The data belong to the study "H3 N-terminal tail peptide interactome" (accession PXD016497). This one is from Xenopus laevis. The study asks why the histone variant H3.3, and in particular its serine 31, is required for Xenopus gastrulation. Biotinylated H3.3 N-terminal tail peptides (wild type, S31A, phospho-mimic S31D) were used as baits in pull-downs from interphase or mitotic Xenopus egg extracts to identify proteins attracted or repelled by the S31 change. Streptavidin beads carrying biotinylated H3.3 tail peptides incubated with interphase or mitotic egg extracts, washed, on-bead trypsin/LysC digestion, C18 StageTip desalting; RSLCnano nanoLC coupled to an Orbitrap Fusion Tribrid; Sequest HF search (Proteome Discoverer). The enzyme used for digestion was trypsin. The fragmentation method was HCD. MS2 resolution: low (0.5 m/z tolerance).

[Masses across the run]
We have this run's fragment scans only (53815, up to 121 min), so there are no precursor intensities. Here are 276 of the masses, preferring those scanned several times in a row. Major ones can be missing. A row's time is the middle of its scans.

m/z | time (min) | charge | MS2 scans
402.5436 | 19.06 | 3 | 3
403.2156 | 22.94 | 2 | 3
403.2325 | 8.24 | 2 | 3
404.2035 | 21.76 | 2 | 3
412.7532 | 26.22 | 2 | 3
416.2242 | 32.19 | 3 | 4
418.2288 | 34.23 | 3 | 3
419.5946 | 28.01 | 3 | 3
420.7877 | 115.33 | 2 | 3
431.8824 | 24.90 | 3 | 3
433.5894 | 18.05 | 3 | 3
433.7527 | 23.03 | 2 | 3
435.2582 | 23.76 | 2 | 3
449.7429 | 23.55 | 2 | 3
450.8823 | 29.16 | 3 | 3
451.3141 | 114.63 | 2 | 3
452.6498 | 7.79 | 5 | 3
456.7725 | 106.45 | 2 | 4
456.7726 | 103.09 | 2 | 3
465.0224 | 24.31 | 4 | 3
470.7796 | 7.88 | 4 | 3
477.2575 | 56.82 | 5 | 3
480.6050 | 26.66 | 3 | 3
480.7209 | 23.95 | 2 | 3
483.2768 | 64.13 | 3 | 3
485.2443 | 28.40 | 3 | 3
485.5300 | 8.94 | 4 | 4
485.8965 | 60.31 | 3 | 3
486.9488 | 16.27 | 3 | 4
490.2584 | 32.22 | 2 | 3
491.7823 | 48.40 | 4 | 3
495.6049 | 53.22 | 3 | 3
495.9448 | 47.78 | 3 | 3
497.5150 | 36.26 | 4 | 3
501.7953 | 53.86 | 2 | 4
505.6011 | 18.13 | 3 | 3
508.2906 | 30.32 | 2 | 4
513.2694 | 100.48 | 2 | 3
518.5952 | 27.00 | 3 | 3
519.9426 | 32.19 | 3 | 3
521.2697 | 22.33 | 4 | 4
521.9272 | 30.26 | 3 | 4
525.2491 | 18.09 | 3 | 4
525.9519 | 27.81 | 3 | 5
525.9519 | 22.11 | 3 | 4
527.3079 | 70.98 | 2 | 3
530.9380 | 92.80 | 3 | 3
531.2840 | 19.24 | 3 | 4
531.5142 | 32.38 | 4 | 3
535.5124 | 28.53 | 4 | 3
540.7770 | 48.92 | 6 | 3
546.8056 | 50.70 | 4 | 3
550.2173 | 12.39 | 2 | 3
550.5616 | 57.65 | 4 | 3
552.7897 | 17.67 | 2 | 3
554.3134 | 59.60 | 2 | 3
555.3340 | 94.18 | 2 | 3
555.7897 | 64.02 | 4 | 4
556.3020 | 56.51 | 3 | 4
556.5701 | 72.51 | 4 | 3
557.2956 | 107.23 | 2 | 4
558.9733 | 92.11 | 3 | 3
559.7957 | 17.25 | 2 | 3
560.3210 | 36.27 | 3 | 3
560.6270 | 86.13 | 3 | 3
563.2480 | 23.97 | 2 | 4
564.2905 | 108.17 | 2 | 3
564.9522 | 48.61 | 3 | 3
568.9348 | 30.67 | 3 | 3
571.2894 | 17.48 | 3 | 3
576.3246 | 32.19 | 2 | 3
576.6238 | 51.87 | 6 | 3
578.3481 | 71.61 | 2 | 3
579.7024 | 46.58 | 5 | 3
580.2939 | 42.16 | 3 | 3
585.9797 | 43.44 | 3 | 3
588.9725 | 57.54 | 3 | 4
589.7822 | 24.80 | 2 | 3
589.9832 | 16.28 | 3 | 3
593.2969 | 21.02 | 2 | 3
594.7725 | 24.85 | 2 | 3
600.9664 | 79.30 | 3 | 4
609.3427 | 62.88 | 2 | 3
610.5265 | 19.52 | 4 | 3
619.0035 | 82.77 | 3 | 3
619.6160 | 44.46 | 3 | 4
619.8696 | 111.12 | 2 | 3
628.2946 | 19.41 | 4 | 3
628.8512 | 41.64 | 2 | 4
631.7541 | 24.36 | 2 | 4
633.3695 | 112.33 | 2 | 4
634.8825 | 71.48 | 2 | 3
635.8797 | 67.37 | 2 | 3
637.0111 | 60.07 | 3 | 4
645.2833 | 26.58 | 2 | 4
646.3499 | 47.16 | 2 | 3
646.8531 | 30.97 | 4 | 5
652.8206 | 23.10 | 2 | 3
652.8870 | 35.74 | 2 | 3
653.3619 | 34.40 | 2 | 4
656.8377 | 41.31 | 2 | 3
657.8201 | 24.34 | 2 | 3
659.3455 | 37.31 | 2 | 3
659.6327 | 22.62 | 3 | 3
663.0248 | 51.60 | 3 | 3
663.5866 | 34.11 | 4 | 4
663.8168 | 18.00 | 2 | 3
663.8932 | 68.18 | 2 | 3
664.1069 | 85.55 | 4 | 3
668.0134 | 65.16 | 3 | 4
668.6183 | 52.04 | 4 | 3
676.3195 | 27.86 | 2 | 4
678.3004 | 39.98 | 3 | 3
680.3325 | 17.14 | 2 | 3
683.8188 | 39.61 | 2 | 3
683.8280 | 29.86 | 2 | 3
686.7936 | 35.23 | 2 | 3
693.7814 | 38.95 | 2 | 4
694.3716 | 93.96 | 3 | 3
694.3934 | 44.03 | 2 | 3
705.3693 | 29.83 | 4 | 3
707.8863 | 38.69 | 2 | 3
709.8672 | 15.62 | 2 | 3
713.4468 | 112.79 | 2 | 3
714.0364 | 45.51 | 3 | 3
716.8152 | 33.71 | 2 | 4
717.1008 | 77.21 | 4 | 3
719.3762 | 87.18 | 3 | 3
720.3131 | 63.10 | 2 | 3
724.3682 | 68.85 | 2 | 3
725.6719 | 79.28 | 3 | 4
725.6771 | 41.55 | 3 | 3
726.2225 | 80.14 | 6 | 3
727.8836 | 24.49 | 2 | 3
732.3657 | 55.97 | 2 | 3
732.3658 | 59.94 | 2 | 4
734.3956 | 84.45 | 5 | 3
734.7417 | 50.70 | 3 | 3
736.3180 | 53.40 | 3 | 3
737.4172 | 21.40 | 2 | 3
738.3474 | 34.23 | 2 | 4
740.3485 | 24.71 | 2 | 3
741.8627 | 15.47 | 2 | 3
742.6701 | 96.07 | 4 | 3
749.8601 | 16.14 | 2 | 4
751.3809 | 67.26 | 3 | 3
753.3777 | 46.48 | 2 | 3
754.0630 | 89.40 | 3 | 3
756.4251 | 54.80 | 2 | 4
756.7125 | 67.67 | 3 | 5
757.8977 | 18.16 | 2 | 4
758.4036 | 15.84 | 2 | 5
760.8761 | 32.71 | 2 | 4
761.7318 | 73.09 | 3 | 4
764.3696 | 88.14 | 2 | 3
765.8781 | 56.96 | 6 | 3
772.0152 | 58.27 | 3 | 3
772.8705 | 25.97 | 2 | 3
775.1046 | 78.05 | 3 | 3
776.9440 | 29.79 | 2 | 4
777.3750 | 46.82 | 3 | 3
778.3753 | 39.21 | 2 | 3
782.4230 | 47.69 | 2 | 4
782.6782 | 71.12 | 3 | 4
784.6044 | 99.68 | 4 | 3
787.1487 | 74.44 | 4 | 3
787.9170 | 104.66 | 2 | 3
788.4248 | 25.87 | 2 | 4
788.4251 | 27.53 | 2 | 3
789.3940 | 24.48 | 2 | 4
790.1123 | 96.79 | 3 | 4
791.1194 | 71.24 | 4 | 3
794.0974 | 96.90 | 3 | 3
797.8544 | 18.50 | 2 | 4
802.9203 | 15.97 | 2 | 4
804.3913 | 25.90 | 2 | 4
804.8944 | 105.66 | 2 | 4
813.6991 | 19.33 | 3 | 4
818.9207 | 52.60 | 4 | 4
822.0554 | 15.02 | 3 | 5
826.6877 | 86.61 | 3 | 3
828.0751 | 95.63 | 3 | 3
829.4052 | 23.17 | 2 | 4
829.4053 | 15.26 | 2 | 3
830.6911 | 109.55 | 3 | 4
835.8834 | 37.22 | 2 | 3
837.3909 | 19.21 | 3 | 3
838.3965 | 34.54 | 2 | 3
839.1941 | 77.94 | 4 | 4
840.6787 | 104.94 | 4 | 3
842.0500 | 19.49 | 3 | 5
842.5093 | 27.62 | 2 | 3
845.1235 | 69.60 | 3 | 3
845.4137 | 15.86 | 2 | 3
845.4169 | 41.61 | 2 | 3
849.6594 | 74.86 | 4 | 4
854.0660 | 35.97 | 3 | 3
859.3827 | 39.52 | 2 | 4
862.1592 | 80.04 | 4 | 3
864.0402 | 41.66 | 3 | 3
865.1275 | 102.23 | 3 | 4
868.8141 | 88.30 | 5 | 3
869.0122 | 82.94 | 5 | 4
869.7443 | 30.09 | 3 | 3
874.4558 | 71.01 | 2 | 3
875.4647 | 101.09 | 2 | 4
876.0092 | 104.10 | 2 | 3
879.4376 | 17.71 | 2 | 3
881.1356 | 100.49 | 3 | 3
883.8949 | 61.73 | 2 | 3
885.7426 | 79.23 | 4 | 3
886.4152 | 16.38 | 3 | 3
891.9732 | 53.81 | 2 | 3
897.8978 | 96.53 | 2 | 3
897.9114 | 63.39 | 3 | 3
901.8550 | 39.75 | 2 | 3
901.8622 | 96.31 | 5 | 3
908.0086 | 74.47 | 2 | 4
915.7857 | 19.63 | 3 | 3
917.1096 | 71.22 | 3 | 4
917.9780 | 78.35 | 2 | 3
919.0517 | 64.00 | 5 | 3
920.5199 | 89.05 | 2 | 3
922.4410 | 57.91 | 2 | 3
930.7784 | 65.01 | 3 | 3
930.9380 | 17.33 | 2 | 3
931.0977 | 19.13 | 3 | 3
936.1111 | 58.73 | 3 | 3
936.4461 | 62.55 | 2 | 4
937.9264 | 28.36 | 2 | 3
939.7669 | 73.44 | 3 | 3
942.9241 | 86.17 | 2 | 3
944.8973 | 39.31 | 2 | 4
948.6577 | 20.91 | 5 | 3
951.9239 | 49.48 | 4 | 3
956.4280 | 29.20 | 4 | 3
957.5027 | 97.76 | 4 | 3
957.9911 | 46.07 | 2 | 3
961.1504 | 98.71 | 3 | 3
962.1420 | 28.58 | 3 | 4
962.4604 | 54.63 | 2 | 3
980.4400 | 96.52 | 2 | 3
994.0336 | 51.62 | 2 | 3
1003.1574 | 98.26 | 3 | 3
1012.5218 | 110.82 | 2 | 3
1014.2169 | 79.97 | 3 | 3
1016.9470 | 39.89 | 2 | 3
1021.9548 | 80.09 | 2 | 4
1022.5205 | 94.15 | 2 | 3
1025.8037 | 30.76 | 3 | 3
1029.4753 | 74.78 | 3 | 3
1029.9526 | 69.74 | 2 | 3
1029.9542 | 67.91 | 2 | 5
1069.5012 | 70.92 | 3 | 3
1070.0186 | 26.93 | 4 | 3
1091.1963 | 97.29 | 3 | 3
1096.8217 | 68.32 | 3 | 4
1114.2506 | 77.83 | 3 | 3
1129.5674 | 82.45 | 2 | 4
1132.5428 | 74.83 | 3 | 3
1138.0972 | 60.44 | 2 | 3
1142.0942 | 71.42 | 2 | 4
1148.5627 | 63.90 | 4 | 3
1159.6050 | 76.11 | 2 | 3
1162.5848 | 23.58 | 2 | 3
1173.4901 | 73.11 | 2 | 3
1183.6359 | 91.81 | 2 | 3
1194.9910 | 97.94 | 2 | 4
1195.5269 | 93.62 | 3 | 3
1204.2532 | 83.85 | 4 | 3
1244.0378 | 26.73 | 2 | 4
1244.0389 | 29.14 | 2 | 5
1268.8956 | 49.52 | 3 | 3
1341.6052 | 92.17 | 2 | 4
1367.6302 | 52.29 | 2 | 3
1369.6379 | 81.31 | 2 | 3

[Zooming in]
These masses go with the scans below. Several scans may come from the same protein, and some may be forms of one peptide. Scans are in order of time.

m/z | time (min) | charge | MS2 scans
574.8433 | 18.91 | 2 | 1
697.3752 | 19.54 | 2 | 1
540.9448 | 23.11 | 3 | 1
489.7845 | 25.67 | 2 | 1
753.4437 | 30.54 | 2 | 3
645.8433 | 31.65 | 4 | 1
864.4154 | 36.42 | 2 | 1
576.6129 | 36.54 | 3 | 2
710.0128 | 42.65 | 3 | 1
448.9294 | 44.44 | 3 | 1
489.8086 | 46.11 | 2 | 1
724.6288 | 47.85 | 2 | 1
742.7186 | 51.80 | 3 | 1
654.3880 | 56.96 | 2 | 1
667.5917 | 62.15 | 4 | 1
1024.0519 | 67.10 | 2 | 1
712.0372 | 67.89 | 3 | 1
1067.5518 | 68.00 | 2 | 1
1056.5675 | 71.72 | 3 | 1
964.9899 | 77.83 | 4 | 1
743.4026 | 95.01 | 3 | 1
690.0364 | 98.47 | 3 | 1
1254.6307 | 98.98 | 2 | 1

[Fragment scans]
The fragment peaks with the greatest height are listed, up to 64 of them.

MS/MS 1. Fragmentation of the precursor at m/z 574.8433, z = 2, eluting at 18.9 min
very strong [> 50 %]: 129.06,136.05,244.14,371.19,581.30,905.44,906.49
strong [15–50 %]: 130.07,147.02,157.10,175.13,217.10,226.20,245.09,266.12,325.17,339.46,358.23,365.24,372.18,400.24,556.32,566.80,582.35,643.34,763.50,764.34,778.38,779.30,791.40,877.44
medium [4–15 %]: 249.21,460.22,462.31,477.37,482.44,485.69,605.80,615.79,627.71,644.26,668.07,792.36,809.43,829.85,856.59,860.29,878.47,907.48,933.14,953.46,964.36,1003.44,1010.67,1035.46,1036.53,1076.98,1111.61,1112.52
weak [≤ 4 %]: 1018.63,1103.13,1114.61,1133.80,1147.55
Plausible peptides:
1) RVDPLPLNPK: very high, 99%
What each peak is: 147.02 -> y1 | 244.14 -> y2 | 358.23 -> y3 | 778.38 -> y7 | 371.19 -> b3 | 581.30 -> b5 | 791.40 -> b7 | 905.44 -> b8 | 226.20 -> y2-H2O | 129.06 -> a1 | 877.44 -> a8 | 372.18 -> b3 isotope | 582.35 -> b5 isotope | 779.30 -> y7 isotope | 792.36 -> b7 isotope | 906.49 -> b8 isotope

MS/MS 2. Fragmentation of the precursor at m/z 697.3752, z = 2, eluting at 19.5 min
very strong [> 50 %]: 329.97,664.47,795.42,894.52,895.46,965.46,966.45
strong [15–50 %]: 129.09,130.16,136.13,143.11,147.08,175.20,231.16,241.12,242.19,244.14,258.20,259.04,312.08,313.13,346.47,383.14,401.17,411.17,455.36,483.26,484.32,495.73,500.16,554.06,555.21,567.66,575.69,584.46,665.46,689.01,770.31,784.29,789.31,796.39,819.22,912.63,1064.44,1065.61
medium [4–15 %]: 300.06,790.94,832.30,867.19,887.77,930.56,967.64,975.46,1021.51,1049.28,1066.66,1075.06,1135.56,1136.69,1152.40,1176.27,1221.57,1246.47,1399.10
Plausible peptides:
1) EEAVAVLQAHQAK: very high, 99%
What each peak is: 147.08 -> y1 | 483.26 -> y4 | 554.06 -> y5 | 795.42 -> y7 | 894.52 -> y8 | 965.46 -> y9 | 1064.44 -> y10 | 1135.56 -> y11 | 259.04 -> b2 | 329.97 -> b3 | 500.16 -> b5 | 129.09 -> y1-H2O | 1246.47 -> y12-H2O | 241.12 -> b2-H2O | 312.08 -> b3-H2O | 411.17 -> b4-H2O | 231.16 -> a2 | 401.17 -> a4 | 966.45 -> y9 isotope | 1065.61 -> y10 isotope

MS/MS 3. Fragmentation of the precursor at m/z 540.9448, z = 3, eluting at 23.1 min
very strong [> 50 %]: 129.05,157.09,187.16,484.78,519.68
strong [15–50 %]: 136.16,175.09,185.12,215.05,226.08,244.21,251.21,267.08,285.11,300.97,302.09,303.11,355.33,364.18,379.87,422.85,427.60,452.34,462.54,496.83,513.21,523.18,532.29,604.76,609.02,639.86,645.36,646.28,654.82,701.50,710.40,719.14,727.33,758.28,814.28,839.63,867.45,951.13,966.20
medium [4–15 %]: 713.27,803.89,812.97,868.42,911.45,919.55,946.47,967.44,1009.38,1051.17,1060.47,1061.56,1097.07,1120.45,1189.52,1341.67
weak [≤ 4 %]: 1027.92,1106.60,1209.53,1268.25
Plausible peptides:
1) AIQTM[Oxidation]NGMLLNDRK: high, 90%
2) AIQTMNGM[Oxidation]LLNDRK: very low, 5%
The doubt is over which residue is modified.
What each peak is for the first candidate: 303.11 -> y2 | 532.29 -> y4 | 645.36 -> y5 | 758.28 -> y6 | 379.87 -> y6++ | 946.47 -> y8 | 1060.47 -> y9 | 604.76 -> y10++ | 654.82 -> y11++ | 719.14 -> y12++ | 185.12 -> b2 | 129.05 -> y1-H2O | 1189.52 -> y10-H2O | 157.09 -> a2 | 285.11 -> a3 or y2-H2O

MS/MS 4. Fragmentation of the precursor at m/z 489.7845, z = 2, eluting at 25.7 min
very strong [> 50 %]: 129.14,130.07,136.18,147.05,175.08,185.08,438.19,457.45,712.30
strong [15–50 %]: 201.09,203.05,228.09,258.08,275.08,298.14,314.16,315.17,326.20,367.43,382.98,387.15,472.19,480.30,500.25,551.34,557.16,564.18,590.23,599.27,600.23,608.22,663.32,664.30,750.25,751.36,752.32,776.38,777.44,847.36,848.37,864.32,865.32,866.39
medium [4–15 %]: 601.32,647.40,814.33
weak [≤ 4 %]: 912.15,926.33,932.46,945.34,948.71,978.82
Plausible peptides:
1) INSLIYQK: very high, 99%
What each peak is: 147.05 -> y1 | 275.08 -> y2 | 438.19 -> y3 | 551.34 -> y4 | 751.36 -> y6 | 865.32 -> y7 | 228.09 -> b2 | 315.17 -> b3 | 647.40 -> y5-NH3 | 847.36 -> y7-H2O | 848.37 -> y7-NH3 | 298.14 -> b3-NH3 | 814.33 -> b7-H2O | 136.18 -> Y immonium

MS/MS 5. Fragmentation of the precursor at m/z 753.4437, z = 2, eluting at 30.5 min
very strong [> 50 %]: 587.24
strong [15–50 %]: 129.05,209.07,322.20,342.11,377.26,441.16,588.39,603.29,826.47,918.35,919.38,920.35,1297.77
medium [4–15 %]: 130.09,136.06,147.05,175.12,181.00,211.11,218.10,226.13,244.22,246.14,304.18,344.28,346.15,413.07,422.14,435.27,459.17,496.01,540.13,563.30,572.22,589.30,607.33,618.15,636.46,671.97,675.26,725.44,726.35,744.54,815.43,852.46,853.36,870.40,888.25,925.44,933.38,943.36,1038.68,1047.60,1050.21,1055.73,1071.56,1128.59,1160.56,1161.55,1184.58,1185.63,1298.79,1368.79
Plausible peptides:
1) HAILQQLENIKAK: very high, 99%
What each peak is: 147.05 -> y1 | 218.10 -> y2 | 346.15 -> y3 | 459.17 -> y4 | 815.43 -> y7 | 1071.56 -> y9 | 1184.58 -> y10 | 1297.77 -> y11 | 1368.79 -> y12 | 209.07 -> b2 | 322.20 -> b3 | 435.27 -> b4 | 563.30 -> b5 | 933.38 -> b8 | 1047.60 -> b9 | 1160.56 -> b10 | 129.05 -> y1-H2O | 925.44 -> y8-H2O | 304.18 -> b3-H2O | 181.00 -> a2 | 744.54 -> p-H2O++ | 1161.55 -> b10 isotope | 1185.63 -> y10 isotope | 1298.79 -> y11 isotope

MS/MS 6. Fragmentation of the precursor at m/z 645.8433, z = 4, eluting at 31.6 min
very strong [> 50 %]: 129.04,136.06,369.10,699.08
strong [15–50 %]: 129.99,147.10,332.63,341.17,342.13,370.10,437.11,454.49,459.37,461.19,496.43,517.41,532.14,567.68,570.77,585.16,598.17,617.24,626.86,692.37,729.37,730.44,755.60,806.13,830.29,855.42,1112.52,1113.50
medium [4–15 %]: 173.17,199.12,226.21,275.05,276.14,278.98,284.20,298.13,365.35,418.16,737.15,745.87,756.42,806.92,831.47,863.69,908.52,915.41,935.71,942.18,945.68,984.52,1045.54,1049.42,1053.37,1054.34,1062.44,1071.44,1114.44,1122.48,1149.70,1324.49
Plausible peptides:
1) VKETAYYDTLGVKPNATPDEIKK: very high, 99%
What each peak is: 147.10 -> y1 | 275.05 -> y2 | 517.41 -> y4 | 729.37 -> y6 | 365.35 -> y6++ | 830.29 -> y7 | 1112.52 -> y10 | 699.08 -> y13++ | 755.60 -> y14++ | 806.13 -> y15++ | 863.69 -> y16++ | 1062.44 -> y19++ | 692.37 -> b6 | 855.42 -> b7 | 1071.44 -> b9 | 129.04 -> y1-H2O | 136.06 -> Y immonium | 730.44 -> y6 isotope | 831.47 -> y7 isotope | 1113.50 -> y10 isotope

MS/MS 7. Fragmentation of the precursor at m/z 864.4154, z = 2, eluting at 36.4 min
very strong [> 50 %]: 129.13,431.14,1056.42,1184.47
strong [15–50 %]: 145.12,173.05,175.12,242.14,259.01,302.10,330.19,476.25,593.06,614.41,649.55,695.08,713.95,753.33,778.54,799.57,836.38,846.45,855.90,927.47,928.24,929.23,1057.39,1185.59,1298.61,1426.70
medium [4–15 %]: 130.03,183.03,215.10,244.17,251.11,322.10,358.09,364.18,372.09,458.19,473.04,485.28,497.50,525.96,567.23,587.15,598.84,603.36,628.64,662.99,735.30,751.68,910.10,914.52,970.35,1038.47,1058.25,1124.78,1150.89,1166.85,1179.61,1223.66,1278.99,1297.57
Plausible peptides:
1) TAEELKEQANEYFR: very high, 99%
What each peak is: 175.12 -> y1 | 322.10 -> y2 | 485.28 -> y3 | 614.41 -> y4 | 927.47 -> y7 | 1056.42 -> y8 | 1184.47 -> y9 | 593.06 -> y9++ | 1297.57 -> y10 | 649.55 -> y10++ | 1426.70 -> y11 | 713.95 -> y11++ | 778.54 -> y12++ | 173.05 -> b2 | 302.10 -> b3 | 431.14 -> b4 | 1038.47 -> y8-H2O | 145.12 -> a2 | 1057.39 -> y8 isotope | 1185.59 -> y9 isotope

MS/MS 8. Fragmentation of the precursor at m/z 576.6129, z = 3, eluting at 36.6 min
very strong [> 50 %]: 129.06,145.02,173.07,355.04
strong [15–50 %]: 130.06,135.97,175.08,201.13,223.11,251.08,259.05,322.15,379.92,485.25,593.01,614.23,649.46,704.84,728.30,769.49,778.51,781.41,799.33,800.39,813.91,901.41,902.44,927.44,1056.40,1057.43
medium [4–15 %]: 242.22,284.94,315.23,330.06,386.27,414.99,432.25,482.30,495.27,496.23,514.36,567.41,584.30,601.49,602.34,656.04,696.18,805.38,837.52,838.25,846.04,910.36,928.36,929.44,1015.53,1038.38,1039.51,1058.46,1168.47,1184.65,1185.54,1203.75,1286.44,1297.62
Same neutral mass as scan 7, at another charge and at about the same time. The peaks in common include that scan's y4, y7, y8, y9, y9++, y10, y10++ and y12++.
Plausible peptides:
1) TAEELKEQANEYFR: very high, 99%
What each peak is: 175.08 -> y1 | 322.15 -> y2 | 485.25 -> y3 | 614.23 -> y4 | 728.30 -> y5 | 799.33 -> y6 | 927.44 -> y7 | 1056.40 -> y8 | 1184.65 -> y9 | 593.01 -> y9++ | 1297.62 -> y10 | 649.46 -> y10++ | 778.51 -> y12++ | 813.91 -> y13++ | 173.07 -> b2 | 929.44 -> b8 | 910.36 -> y7-NH3 | 1038.38 -> y8-H2O | 704.84 -> y11-H2O++ | 769.49 -> y12-H2O++ | 145.02 -> a2 | 135.97 -> Y immonium | 928.36 -> y7 isotope | 1057.43 -> y8 isotope | 1185.54 -> y9 isotope

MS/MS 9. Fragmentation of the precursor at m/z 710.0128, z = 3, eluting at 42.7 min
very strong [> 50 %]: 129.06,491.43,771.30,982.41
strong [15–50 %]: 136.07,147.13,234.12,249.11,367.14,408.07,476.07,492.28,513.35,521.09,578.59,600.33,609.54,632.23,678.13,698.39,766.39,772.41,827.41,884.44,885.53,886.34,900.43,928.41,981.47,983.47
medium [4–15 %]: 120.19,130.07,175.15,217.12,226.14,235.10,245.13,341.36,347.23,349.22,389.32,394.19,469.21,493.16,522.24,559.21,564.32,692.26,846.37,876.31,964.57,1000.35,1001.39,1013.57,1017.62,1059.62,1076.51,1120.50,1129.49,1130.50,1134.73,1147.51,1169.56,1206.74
Plausible peptides:
1) TQHPGSASFSFPGEGQPLQR: very high, 99%
What each peak is: 175.15 -> y1 | 513.35 -> y4 | 698.39 -> y6 | 827.41 -> y7 | 884.44 -> y8 | 981.47 -> y9 | 491.43 -> y9++ | 367.14 -> b3 | 521.09 -> b5 | 766.39 -> b8 | 1000.35 -> b10 | 1147.51 -> b11 | 349.22 -> b3-H2O | 982.41 -> b10-H2O | 1129.49 -> b11-H2O | 1130.50 -> b11-NH3 | 120.19 -> F immonium | 983.47 -> b10-H2O isotope | 1001.39 -> b10 isotope

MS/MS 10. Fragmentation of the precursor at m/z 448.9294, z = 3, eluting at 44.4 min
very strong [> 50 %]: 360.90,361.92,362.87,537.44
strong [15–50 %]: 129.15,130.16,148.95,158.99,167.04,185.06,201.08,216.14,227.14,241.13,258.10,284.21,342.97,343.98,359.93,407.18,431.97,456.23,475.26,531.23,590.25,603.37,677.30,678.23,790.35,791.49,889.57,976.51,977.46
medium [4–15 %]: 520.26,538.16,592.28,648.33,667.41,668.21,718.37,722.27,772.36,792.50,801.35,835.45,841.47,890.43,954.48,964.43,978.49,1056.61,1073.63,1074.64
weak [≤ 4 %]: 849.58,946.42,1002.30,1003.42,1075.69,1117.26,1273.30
Plausible peptides:
1) ISAPSVLSDLSKK: very high, 99%
What each peak is: 361.92 -> y3 | 475.26 -> y4 | 590.25 -> y5 | 677.30 -> y6 | 790.35 -> y7 | 889.57 -> y8 | 976.51 -> y9 | 1073.63 -> y10 | 537.44 -> y10++ | 201.08 -> b2 | 185.06 -> b4++ | 456.23 -> b5 | 129.15 -> y1-H2O | 772.36 -> y7-H2O | 1056.61 -> y10-NH3 | 258.10 -> y2-NH3 or y7-H2O+++ | 791.49 -> y7 isotope | 890.43 -> y8 isotope | 1074.64 -> y10 isotope

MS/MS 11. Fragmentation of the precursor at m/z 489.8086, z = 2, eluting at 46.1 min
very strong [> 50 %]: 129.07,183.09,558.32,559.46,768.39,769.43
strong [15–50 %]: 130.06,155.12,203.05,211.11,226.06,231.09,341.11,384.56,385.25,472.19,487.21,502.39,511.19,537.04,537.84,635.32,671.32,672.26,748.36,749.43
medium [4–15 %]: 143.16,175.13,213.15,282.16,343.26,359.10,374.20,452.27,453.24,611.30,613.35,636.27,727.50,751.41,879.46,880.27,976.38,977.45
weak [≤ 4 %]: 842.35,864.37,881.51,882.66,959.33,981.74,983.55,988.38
Plausible peptides:
1) PLPLALQAR: very high, 99%
What each peak is: 175.13 -> y1 | 374.20 -> y3 | 487.21 -> y4 | 558.32 -> y5 | 671.32 -> y6 | 768.39 -> y7 | 211.11 -> b2 | 751.41 -> y7-NH3 | 864.37 -> y8-NH3 | 183.09 -> a2

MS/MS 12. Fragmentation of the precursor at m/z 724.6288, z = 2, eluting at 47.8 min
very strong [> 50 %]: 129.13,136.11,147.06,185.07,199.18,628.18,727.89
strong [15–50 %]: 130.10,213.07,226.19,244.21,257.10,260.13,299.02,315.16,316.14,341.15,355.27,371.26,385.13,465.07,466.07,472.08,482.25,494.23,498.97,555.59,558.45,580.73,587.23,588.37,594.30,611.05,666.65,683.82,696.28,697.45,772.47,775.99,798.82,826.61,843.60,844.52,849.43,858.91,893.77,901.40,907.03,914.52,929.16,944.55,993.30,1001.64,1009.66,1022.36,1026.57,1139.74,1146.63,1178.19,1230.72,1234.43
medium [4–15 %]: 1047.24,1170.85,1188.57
Plausible peptides: unidentified

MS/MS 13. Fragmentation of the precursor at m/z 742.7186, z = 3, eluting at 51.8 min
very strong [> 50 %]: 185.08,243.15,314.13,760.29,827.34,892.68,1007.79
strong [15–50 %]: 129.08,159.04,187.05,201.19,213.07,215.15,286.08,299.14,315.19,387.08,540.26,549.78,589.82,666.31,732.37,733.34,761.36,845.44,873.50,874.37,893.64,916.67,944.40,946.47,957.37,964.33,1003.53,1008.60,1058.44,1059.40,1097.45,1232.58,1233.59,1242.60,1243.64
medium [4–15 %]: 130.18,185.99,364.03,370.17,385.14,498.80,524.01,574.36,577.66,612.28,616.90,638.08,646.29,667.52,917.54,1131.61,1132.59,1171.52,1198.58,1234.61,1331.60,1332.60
Plausible peptides:
1) LVTEMGTYVTQSALSSSRPAK: very high, 99%
What each peak is: 315.19 -> y3 | 845.44 -> y8 | 1003.53 -> y10 | 1131.61 -> y11 | 1232.58 -> y12 | 616.90 -> y12++ | 1331.60 -> y13 | 666.31 -> y13++ | 827.34 -> y16++ | 892.68 -> y17++ | 957.37 -> y18++ | 1007.79 -> y19++ | 213.07 -> b2 | 314.13 -> b3 | 574.36 -> b5 | 612.28 -> b11++ | 129.08 -> y1-H2O | 201.19 -> y2-NH3 | 540.26 -> y5-H2O | 185.08 -> a2 | 286.08 -> a3 | 732.37 -> y7 or b7

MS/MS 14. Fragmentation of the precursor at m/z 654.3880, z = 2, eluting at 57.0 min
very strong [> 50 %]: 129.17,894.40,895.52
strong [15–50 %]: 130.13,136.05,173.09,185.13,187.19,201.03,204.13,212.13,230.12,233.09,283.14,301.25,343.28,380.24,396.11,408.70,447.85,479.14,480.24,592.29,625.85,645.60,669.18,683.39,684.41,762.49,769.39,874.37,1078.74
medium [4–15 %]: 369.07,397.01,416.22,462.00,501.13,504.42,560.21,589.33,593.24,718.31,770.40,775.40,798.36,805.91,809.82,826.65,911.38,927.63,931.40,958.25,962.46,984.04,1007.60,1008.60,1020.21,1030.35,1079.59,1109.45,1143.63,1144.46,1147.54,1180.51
Plausible peptides:
1) QTALPNPAVIVGK: very high, 99%
What each peak is: 204.13 -> y2 | 416.22 -> y4 | 683.39 -> y7 | 894.40 -> y9 | 447.85 -> y9++ | 1007.60 -> y10 | 504.42 -> y10++ | 1078.74 -> y11 | 230.12 -> b2 | 301.25 -> b3 | 129.17 -> y1-H2O | 187.19 -> y2-NH3 | 212.13 -> b2-H2O | 283.14 -> b3-H2O | 396.11 -> b4-H2O | 775.40 -> b8-H2O | 874.37 -> b9-H2O | 1143.63 -> b12-H2O | 1144.46 -> b12-NH3 | 645.60 -> p-H2O++ | 684.41 -> y7 isotope | 895.52 -> y9 isotope | 1008.60 -> y10 isotope | 1079.59 -> y11 isotope

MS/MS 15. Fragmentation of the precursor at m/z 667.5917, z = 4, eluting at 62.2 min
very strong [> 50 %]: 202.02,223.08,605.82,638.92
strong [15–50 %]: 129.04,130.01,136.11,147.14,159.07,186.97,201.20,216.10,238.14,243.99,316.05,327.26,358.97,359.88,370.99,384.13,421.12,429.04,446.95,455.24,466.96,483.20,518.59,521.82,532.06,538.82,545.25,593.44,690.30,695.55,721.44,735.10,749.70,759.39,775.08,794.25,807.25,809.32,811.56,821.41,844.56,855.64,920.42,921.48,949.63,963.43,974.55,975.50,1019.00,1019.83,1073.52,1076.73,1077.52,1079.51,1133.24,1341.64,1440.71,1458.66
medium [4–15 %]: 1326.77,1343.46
Plausible peptides:
1) NETASKEDQFQLSLLAAMGTTQRK: very high, 99%
What each peak is: 147.14 -> y1 | 690.30 -> y6 | 821.41 -> y7 | 446.95 -> y8++ | 963.43 -> y9 | 538.82 -> y10++ | 638.92 -> y12++ | 695.55 -> y13++ | 759.39 -> y14++ | 1019.00 -> y18++ | 775.08 -> y21+++ | 243.99 -> b2 | 316.05 -> b6++ | 129.04 -> y1-H2O | 216.10 -> y3++ or a2

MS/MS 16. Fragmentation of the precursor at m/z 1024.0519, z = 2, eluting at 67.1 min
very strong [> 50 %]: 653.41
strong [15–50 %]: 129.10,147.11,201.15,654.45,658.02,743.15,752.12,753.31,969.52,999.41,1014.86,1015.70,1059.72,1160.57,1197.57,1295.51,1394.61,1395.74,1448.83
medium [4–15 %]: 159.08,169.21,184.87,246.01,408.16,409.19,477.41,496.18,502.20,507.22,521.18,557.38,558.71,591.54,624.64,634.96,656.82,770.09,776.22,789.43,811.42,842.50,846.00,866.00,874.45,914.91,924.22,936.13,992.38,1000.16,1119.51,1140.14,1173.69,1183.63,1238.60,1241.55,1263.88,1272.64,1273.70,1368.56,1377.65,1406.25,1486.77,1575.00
Plausible peptides:
1) ISSWSDVVNAHVVPGPGVVK: high, 90%
What each peak is: 147.11 -> y1 | 246.01 -> y2 | 653.41 -> y7 | 752.12 -> y8 | 1059.72 -> y11 | 1173.69 -> y12 | 1272.64 -> y13 | 1486.77 -> y15 | 924.22 -> y18++ | 201.15 -> b2 | 874.45 -> b8 | 1295.51 -> b12 | 1394.61 -> b13 | 129.10 -> y1-H2O | 1377.65 -> b13-NH3 | 1014.86 -> p-H2O++ | 159.08 -> W immonium | 654.45 -> y7 isotope | 753.31 -> y8 isotope | 1273.70 -> y13 isotope | 1395.74 -> b13 isotope

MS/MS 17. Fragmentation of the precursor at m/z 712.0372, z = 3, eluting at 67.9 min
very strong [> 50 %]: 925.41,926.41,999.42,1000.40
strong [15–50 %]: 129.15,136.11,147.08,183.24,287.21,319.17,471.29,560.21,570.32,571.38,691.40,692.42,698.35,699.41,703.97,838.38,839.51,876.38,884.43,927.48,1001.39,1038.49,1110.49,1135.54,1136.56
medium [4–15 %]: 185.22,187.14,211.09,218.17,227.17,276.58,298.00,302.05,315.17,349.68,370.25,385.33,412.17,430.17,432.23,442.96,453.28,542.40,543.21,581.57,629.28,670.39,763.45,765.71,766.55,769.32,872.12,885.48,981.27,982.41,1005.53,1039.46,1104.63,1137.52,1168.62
Plausible peptides:
1) RNVTVQADDPISFMQLTAK: very high, 99%
What each peak is: 147.08 -> y1 | 218.17 -> y2 | 319.17 -> y3 | 432.23 -> y4 | 560.21 -> y5 | 691.40 -> y6 | 838.38 -> y7 | 925.41 -> y8 | 1038.49 -> y9 | 1135.54 -> y10 | 136.11 -> b2++ | 370.25 -> b3 | 471.29 -> b4 | 570.32 -> b5 | 698.35 -> b6 | 349.68 -> b6++ | 769.32 -> b7 | 385.33 -> b7++ | 884.43 -> b8 | 442.96 -> b8++ | 999.42 -> b9 | 453.28 -> b4-H2O | 670.39 -> a6 | 129.15 -> a1 or y1-H2O | 571.38 -> b5 isotope | 699.41 -> b6 isotope | 885.48 -> b8 isotope | 926.41 -> y8 isotope | 1000.40 -> b9 isotope | 1039.46 -> y9 isotope

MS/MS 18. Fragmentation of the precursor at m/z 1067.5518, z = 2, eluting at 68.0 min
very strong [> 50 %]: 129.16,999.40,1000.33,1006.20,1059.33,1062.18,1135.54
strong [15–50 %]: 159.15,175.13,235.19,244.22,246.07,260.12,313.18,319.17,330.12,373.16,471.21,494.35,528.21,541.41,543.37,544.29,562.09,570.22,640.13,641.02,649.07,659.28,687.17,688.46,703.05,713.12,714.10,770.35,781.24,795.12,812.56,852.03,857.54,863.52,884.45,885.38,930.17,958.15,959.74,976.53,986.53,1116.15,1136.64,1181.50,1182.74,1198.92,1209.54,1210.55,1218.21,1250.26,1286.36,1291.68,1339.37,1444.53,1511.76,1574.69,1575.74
The same neutral mass as scan 17, in a different charge state and at about the same time. Recurring here: that scan's b4, b5, b8, b9, y3 and y10.
Plausible peptides:
1) RNVTVQADDPISFMQLTAK: very high, 99%
What each peak is: 319.17 -> y3 | 1135.54 -> y10 | 471.21 -> b4 | 570.22 -> b5 | 884.45 -> b8 | 999.40 -> b9 | 1209.54 -> b11 | 649.07 -> b12++ | 1574.69 -> b14 | 852.03 -> b15++ | 129.16 -> a1 or y1-H2O | 1059.33 -> p-NH3++ | 885.38 -> b8 isotope | 1000.33 -> b9 isotope | 1136.64 -> y10 isotope | 1210.55 -> b11 isotope

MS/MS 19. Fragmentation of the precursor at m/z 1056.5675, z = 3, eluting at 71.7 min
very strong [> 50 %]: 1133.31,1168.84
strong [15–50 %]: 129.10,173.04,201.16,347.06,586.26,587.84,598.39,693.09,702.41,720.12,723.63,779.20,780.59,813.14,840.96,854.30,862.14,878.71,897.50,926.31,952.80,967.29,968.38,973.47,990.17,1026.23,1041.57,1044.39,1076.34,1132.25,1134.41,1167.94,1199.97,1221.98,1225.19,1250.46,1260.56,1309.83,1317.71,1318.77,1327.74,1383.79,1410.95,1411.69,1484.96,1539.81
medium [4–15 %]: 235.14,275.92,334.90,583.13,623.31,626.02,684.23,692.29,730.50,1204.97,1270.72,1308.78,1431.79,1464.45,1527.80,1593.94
Plausible peptides:
1) SIFGEDALANVSIEKPIHLGPEAPVTGHIR: very high, 99%
What each peak is: 583.13 -> y5 | 1076.34 -> y10 | 1133.31 -> y11 | 1383.79 -> y13 | 1593.94 -> y15 | 926.31 -> y17++ | 1026.23 -> y19++ | 1132.25 -> y21++ | 1167.94 -> y22++ | 1260.56 -> y24++ | 1317.71 -> y25++ | 878.71 -> y25+++ | 1410.95 -> y27++ | 720.12 -> b7 | 730.50 -> b21+++ | 973.47 -> y18-H2O++ | 1308.78 -> y25-H2O++ | 1431.79 -> b28-H2O++ | 173.04 -> a2 | 990.17 -> y28+++ or a10 | 1134.41 -> y11 isotope

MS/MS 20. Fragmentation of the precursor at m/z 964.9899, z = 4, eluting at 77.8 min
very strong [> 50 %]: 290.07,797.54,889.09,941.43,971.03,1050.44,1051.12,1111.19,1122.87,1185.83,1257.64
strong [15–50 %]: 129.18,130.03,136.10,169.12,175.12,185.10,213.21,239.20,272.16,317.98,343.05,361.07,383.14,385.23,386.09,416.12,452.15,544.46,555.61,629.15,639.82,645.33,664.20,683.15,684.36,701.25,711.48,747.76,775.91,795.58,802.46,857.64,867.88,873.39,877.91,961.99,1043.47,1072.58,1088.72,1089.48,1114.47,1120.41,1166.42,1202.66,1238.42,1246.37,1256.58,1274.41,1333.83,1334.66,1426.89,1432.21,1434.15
Plausible peptides:
1) SSDAMTDPSVVTPEKAEENPASAATLAAAAVATSTKPIR picked at isotope +1: high, 90%
What each peak is: 385.23 -> y3 | 701.25 -> y6 | 802.46 -> y7 | 873.39 -> y8 | 1114.47 -> y11 | 1185.83 -> y12 | 1256.58 -> y13 | 629.15 -> y13++ | 1120.41 -> y23++ | 747.76 -> y23+++ | 889.09 -> y27+++ | 1050.44 -> y32+++ | 1088.72 -> y33+++ | 290.07 -> b3 | 361.07 -> b4 | 1122.87 -> b22++ | 272.16 -> b3-H2O | 343.05 -> b4-H2O | 175.12 -> y1 or b2 | 1043.47 -> y10 or b20++ | 1434.15 -> b30-NH3++ or b30-H2O++

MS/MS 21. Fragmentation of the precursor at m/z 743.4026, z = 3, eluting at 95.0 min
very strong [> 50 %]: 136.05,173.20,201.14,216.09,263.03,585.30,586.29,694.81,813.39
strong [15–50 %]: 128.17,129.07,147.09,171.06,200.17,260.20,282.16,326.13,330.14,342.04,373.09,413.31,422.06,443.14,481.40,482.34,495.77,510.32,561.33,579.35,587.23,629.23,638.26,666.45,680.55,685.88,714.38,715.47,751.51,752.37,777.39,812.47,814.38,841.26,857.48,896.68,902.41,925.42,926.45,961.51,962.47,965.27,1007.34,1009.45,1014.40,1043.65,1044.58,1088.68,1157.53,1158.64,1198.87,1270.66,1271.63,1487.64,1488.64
Plausible peptides:
1) VTVNTNITDLNEYLQHILK: very high, 99%
What each peak is: 147.09 -> y1 | 260.20 -> y2 | 373.09 -> y3 | 510.32 -> y4 | 638.26 -> y5 | 751.51 -> y6 | 1043.65 -> y8 | 1157.53 -> y9 | 579.35 -> y9++ | 1270.66 -> y10 | 857.48 -> y14++ | 965.27 -> y16++ | 1014.40 -> y17++ | 201.14 -> b2 | 629.23 -> b6 | 129.07 -> y1-H2O | 896.68 -> y7-H2O | 282.16 -> b3-H2O | 173.20 -> a2 | 136.05 -> Y immonium | 1044.58 -> y8 isotope | 1158.64 -> y9 isotope | 1271.63 -> y10 isotope

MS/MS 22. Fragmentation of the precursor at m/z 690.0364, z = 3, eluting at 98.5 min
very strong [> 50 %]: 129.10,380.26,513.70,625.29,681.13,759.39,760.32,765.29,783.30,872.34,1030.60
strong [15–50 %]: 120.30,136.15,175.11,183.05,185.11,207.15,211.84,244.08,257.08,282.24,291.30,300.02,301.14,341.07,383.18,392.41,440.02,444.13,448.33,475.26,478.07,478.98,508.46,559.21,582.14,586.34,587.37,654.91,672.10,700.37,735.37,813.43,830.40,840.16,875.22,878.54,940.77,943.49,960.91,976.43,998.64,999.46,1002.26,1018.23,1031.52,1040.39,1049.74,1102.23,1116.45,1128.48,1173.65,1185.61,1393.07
Plausible peptides:
1) RYAVC[Dioxidation]SALAASALPALIMSK: moderate, 80%
What each peak is: 183.05 -> y3++ | 478.07 -> y4 | 759.39 -> y7 | 380.26 -> y7++ | 872.34 -> y8 | 943.49 -> y9 | 1030.60 -> y10 | 875.22 -> y18++ | 625.29 -> b5 | 783.30 -> b7 | 392.41 -> b7++ | 765.29 -> b7-H2O | 129.10 -> a1 or y1-H2O | 136.15 -> Y immonium | 1031.52 -> y10 isotope

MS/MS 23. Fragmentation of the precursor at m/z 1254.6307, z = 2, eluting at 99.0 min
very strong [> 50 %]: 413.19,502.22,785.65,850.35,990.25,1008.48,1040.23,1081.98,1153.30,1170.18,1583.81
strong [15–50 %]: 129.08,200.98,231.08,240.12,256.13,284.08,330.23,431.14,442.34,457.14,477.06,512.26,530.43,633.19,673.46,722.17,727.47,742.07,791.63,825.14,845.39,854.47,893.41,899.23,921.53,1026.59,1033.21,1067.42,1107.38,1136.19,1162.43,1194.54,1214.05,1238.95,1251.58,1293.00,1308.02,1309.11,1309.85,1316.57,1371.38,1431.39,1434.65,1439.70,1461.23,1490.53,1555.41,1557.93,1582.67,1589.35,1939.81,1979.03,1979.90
Plausible peptides:
1) TVTEVPADIGSMLSVSAPEFGTTAK: high, 90%
What each peak is: 477.06 -> y5 | 850.35 -> y8 | 921.53 -> y9 | 1008.48 -> y10 | 1107.38 -> y11 | 1194.54 -> y12 | 1582.67 -> y16 | 791.63 -> y16++ | 1979.03 -> y20 | 990.25 -> y20++ | 200.98 -> b2 | 431.14 -> b4 | 530.43 -> b5 | 129.08 -> y1-H2O | 284.08 -> b3-H2O | 413.19 -> b4-H2O | 512.26 -> b5-H2O | 502.22 -> a5 | 1979.90 -> y20 isotope

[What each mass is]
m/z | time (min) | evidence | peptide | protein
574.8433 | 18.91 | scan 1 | RVDPLPLNPK | prrc2c.L
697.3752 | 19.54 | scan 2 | EEAVAVLQAHQAK | epabp-b (or a close relative)
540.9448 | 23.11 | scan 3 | AIQTM[Oxidation]NGMLLNDRK (site uncertain) | epabp-b (or a close relative)
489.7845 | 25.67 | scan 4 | INSLIYQK | prrc2c.L
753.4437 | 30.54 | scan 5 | HAILQQLENIKAK | rpl4-b (or a close relative)
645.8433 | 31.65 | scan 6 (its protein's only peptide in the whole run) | VKETAYYDTLGVKPNATPDEIKK | dnaja4.L (rests on one peptide)
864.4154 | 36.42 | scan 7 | TAEELKEQANEYFR | Serine/threonine-protein phosphatase (A0A974C724)
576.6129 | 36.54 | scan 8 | TAEELKEQANEYFR | Serine/threonine-protein phosphatase (A0A974C724)
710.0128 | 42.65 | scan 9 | TQHPGSASFSFPGEGQPLQR | araf.L
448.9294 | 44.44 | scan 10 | ISAPSVLSDLSKK | prrc2c.L
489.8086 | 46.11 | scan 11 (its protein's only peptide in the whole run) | PLPLALQAR | Polyglutamine-binding protein 1 (A0A974H6N4) (rests on one peptide)
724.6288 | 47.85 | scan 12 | unknown | -
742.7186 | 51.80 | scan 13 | LVTEMGTYVTQSALSSSRPAK | a variant or close relative of copb1.S
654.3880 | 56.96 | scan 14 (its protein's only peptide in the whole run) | QTALPNPAVIVGK | ndufb10.S (rests on one peptide)
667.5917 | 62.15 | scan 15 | NETASKEDQFQLSLLAAMGTTQRK | copb1.S
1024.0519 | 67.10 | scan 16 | ISSWSDVVNAHVVPGPGVVK | umps.L
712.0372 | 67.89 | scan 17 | RNVTVQADDPISFMQLTAK | copb1.S
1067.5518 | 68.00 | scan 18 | RNVTVQADDPISFMQLTAK | copb1.S
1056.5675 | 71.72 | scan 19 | SIFGEDALANVSIEKPIHLGPEAPVTGHIR | a variant or close relative of copb1.S
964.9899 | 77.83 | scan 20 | SSDAMTDPSVVTPEKAEENPASAATLAAAAVATSTKPIR picked at isotope +1 | prrc2c.L
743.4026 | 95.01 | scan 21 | VTVNTNITDLNEYLQHILK | copb1.S
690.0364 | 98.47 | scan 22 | RYAVC[Dioxidation]SALAASALPALIMSK (uncertain) | rpl4-b (or a close relative), if the peptide is right
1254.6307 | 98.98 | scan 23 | TVTEVPADIGSMLSVSAPEFGTTAK | prrc2c.L

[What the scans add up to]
- Scans 1, 4, 10, 20 and 23: 5 peptides of protein PRRC2C isoform X1 (prrc2c.L, A0A8J0UXG1). These scans cover residues 962-971, 1852-1864, 2016-2040, 2567-2574 and 2719-2757 of its 2773 residues.
- Scans 2 and 3: 2 peptides of Embryonic polyadenylate-binding protein B (epabp-b, Q6GR16). These scans cover residues 154-167 and 605-617 of its 629 residues. Each could also come from a close relative.
- Scans 13, 15, 17, 18, 19 and 21: 5 peptides of Coatomer subunit beta (copb1.S, Q498K6) or of its close relatives.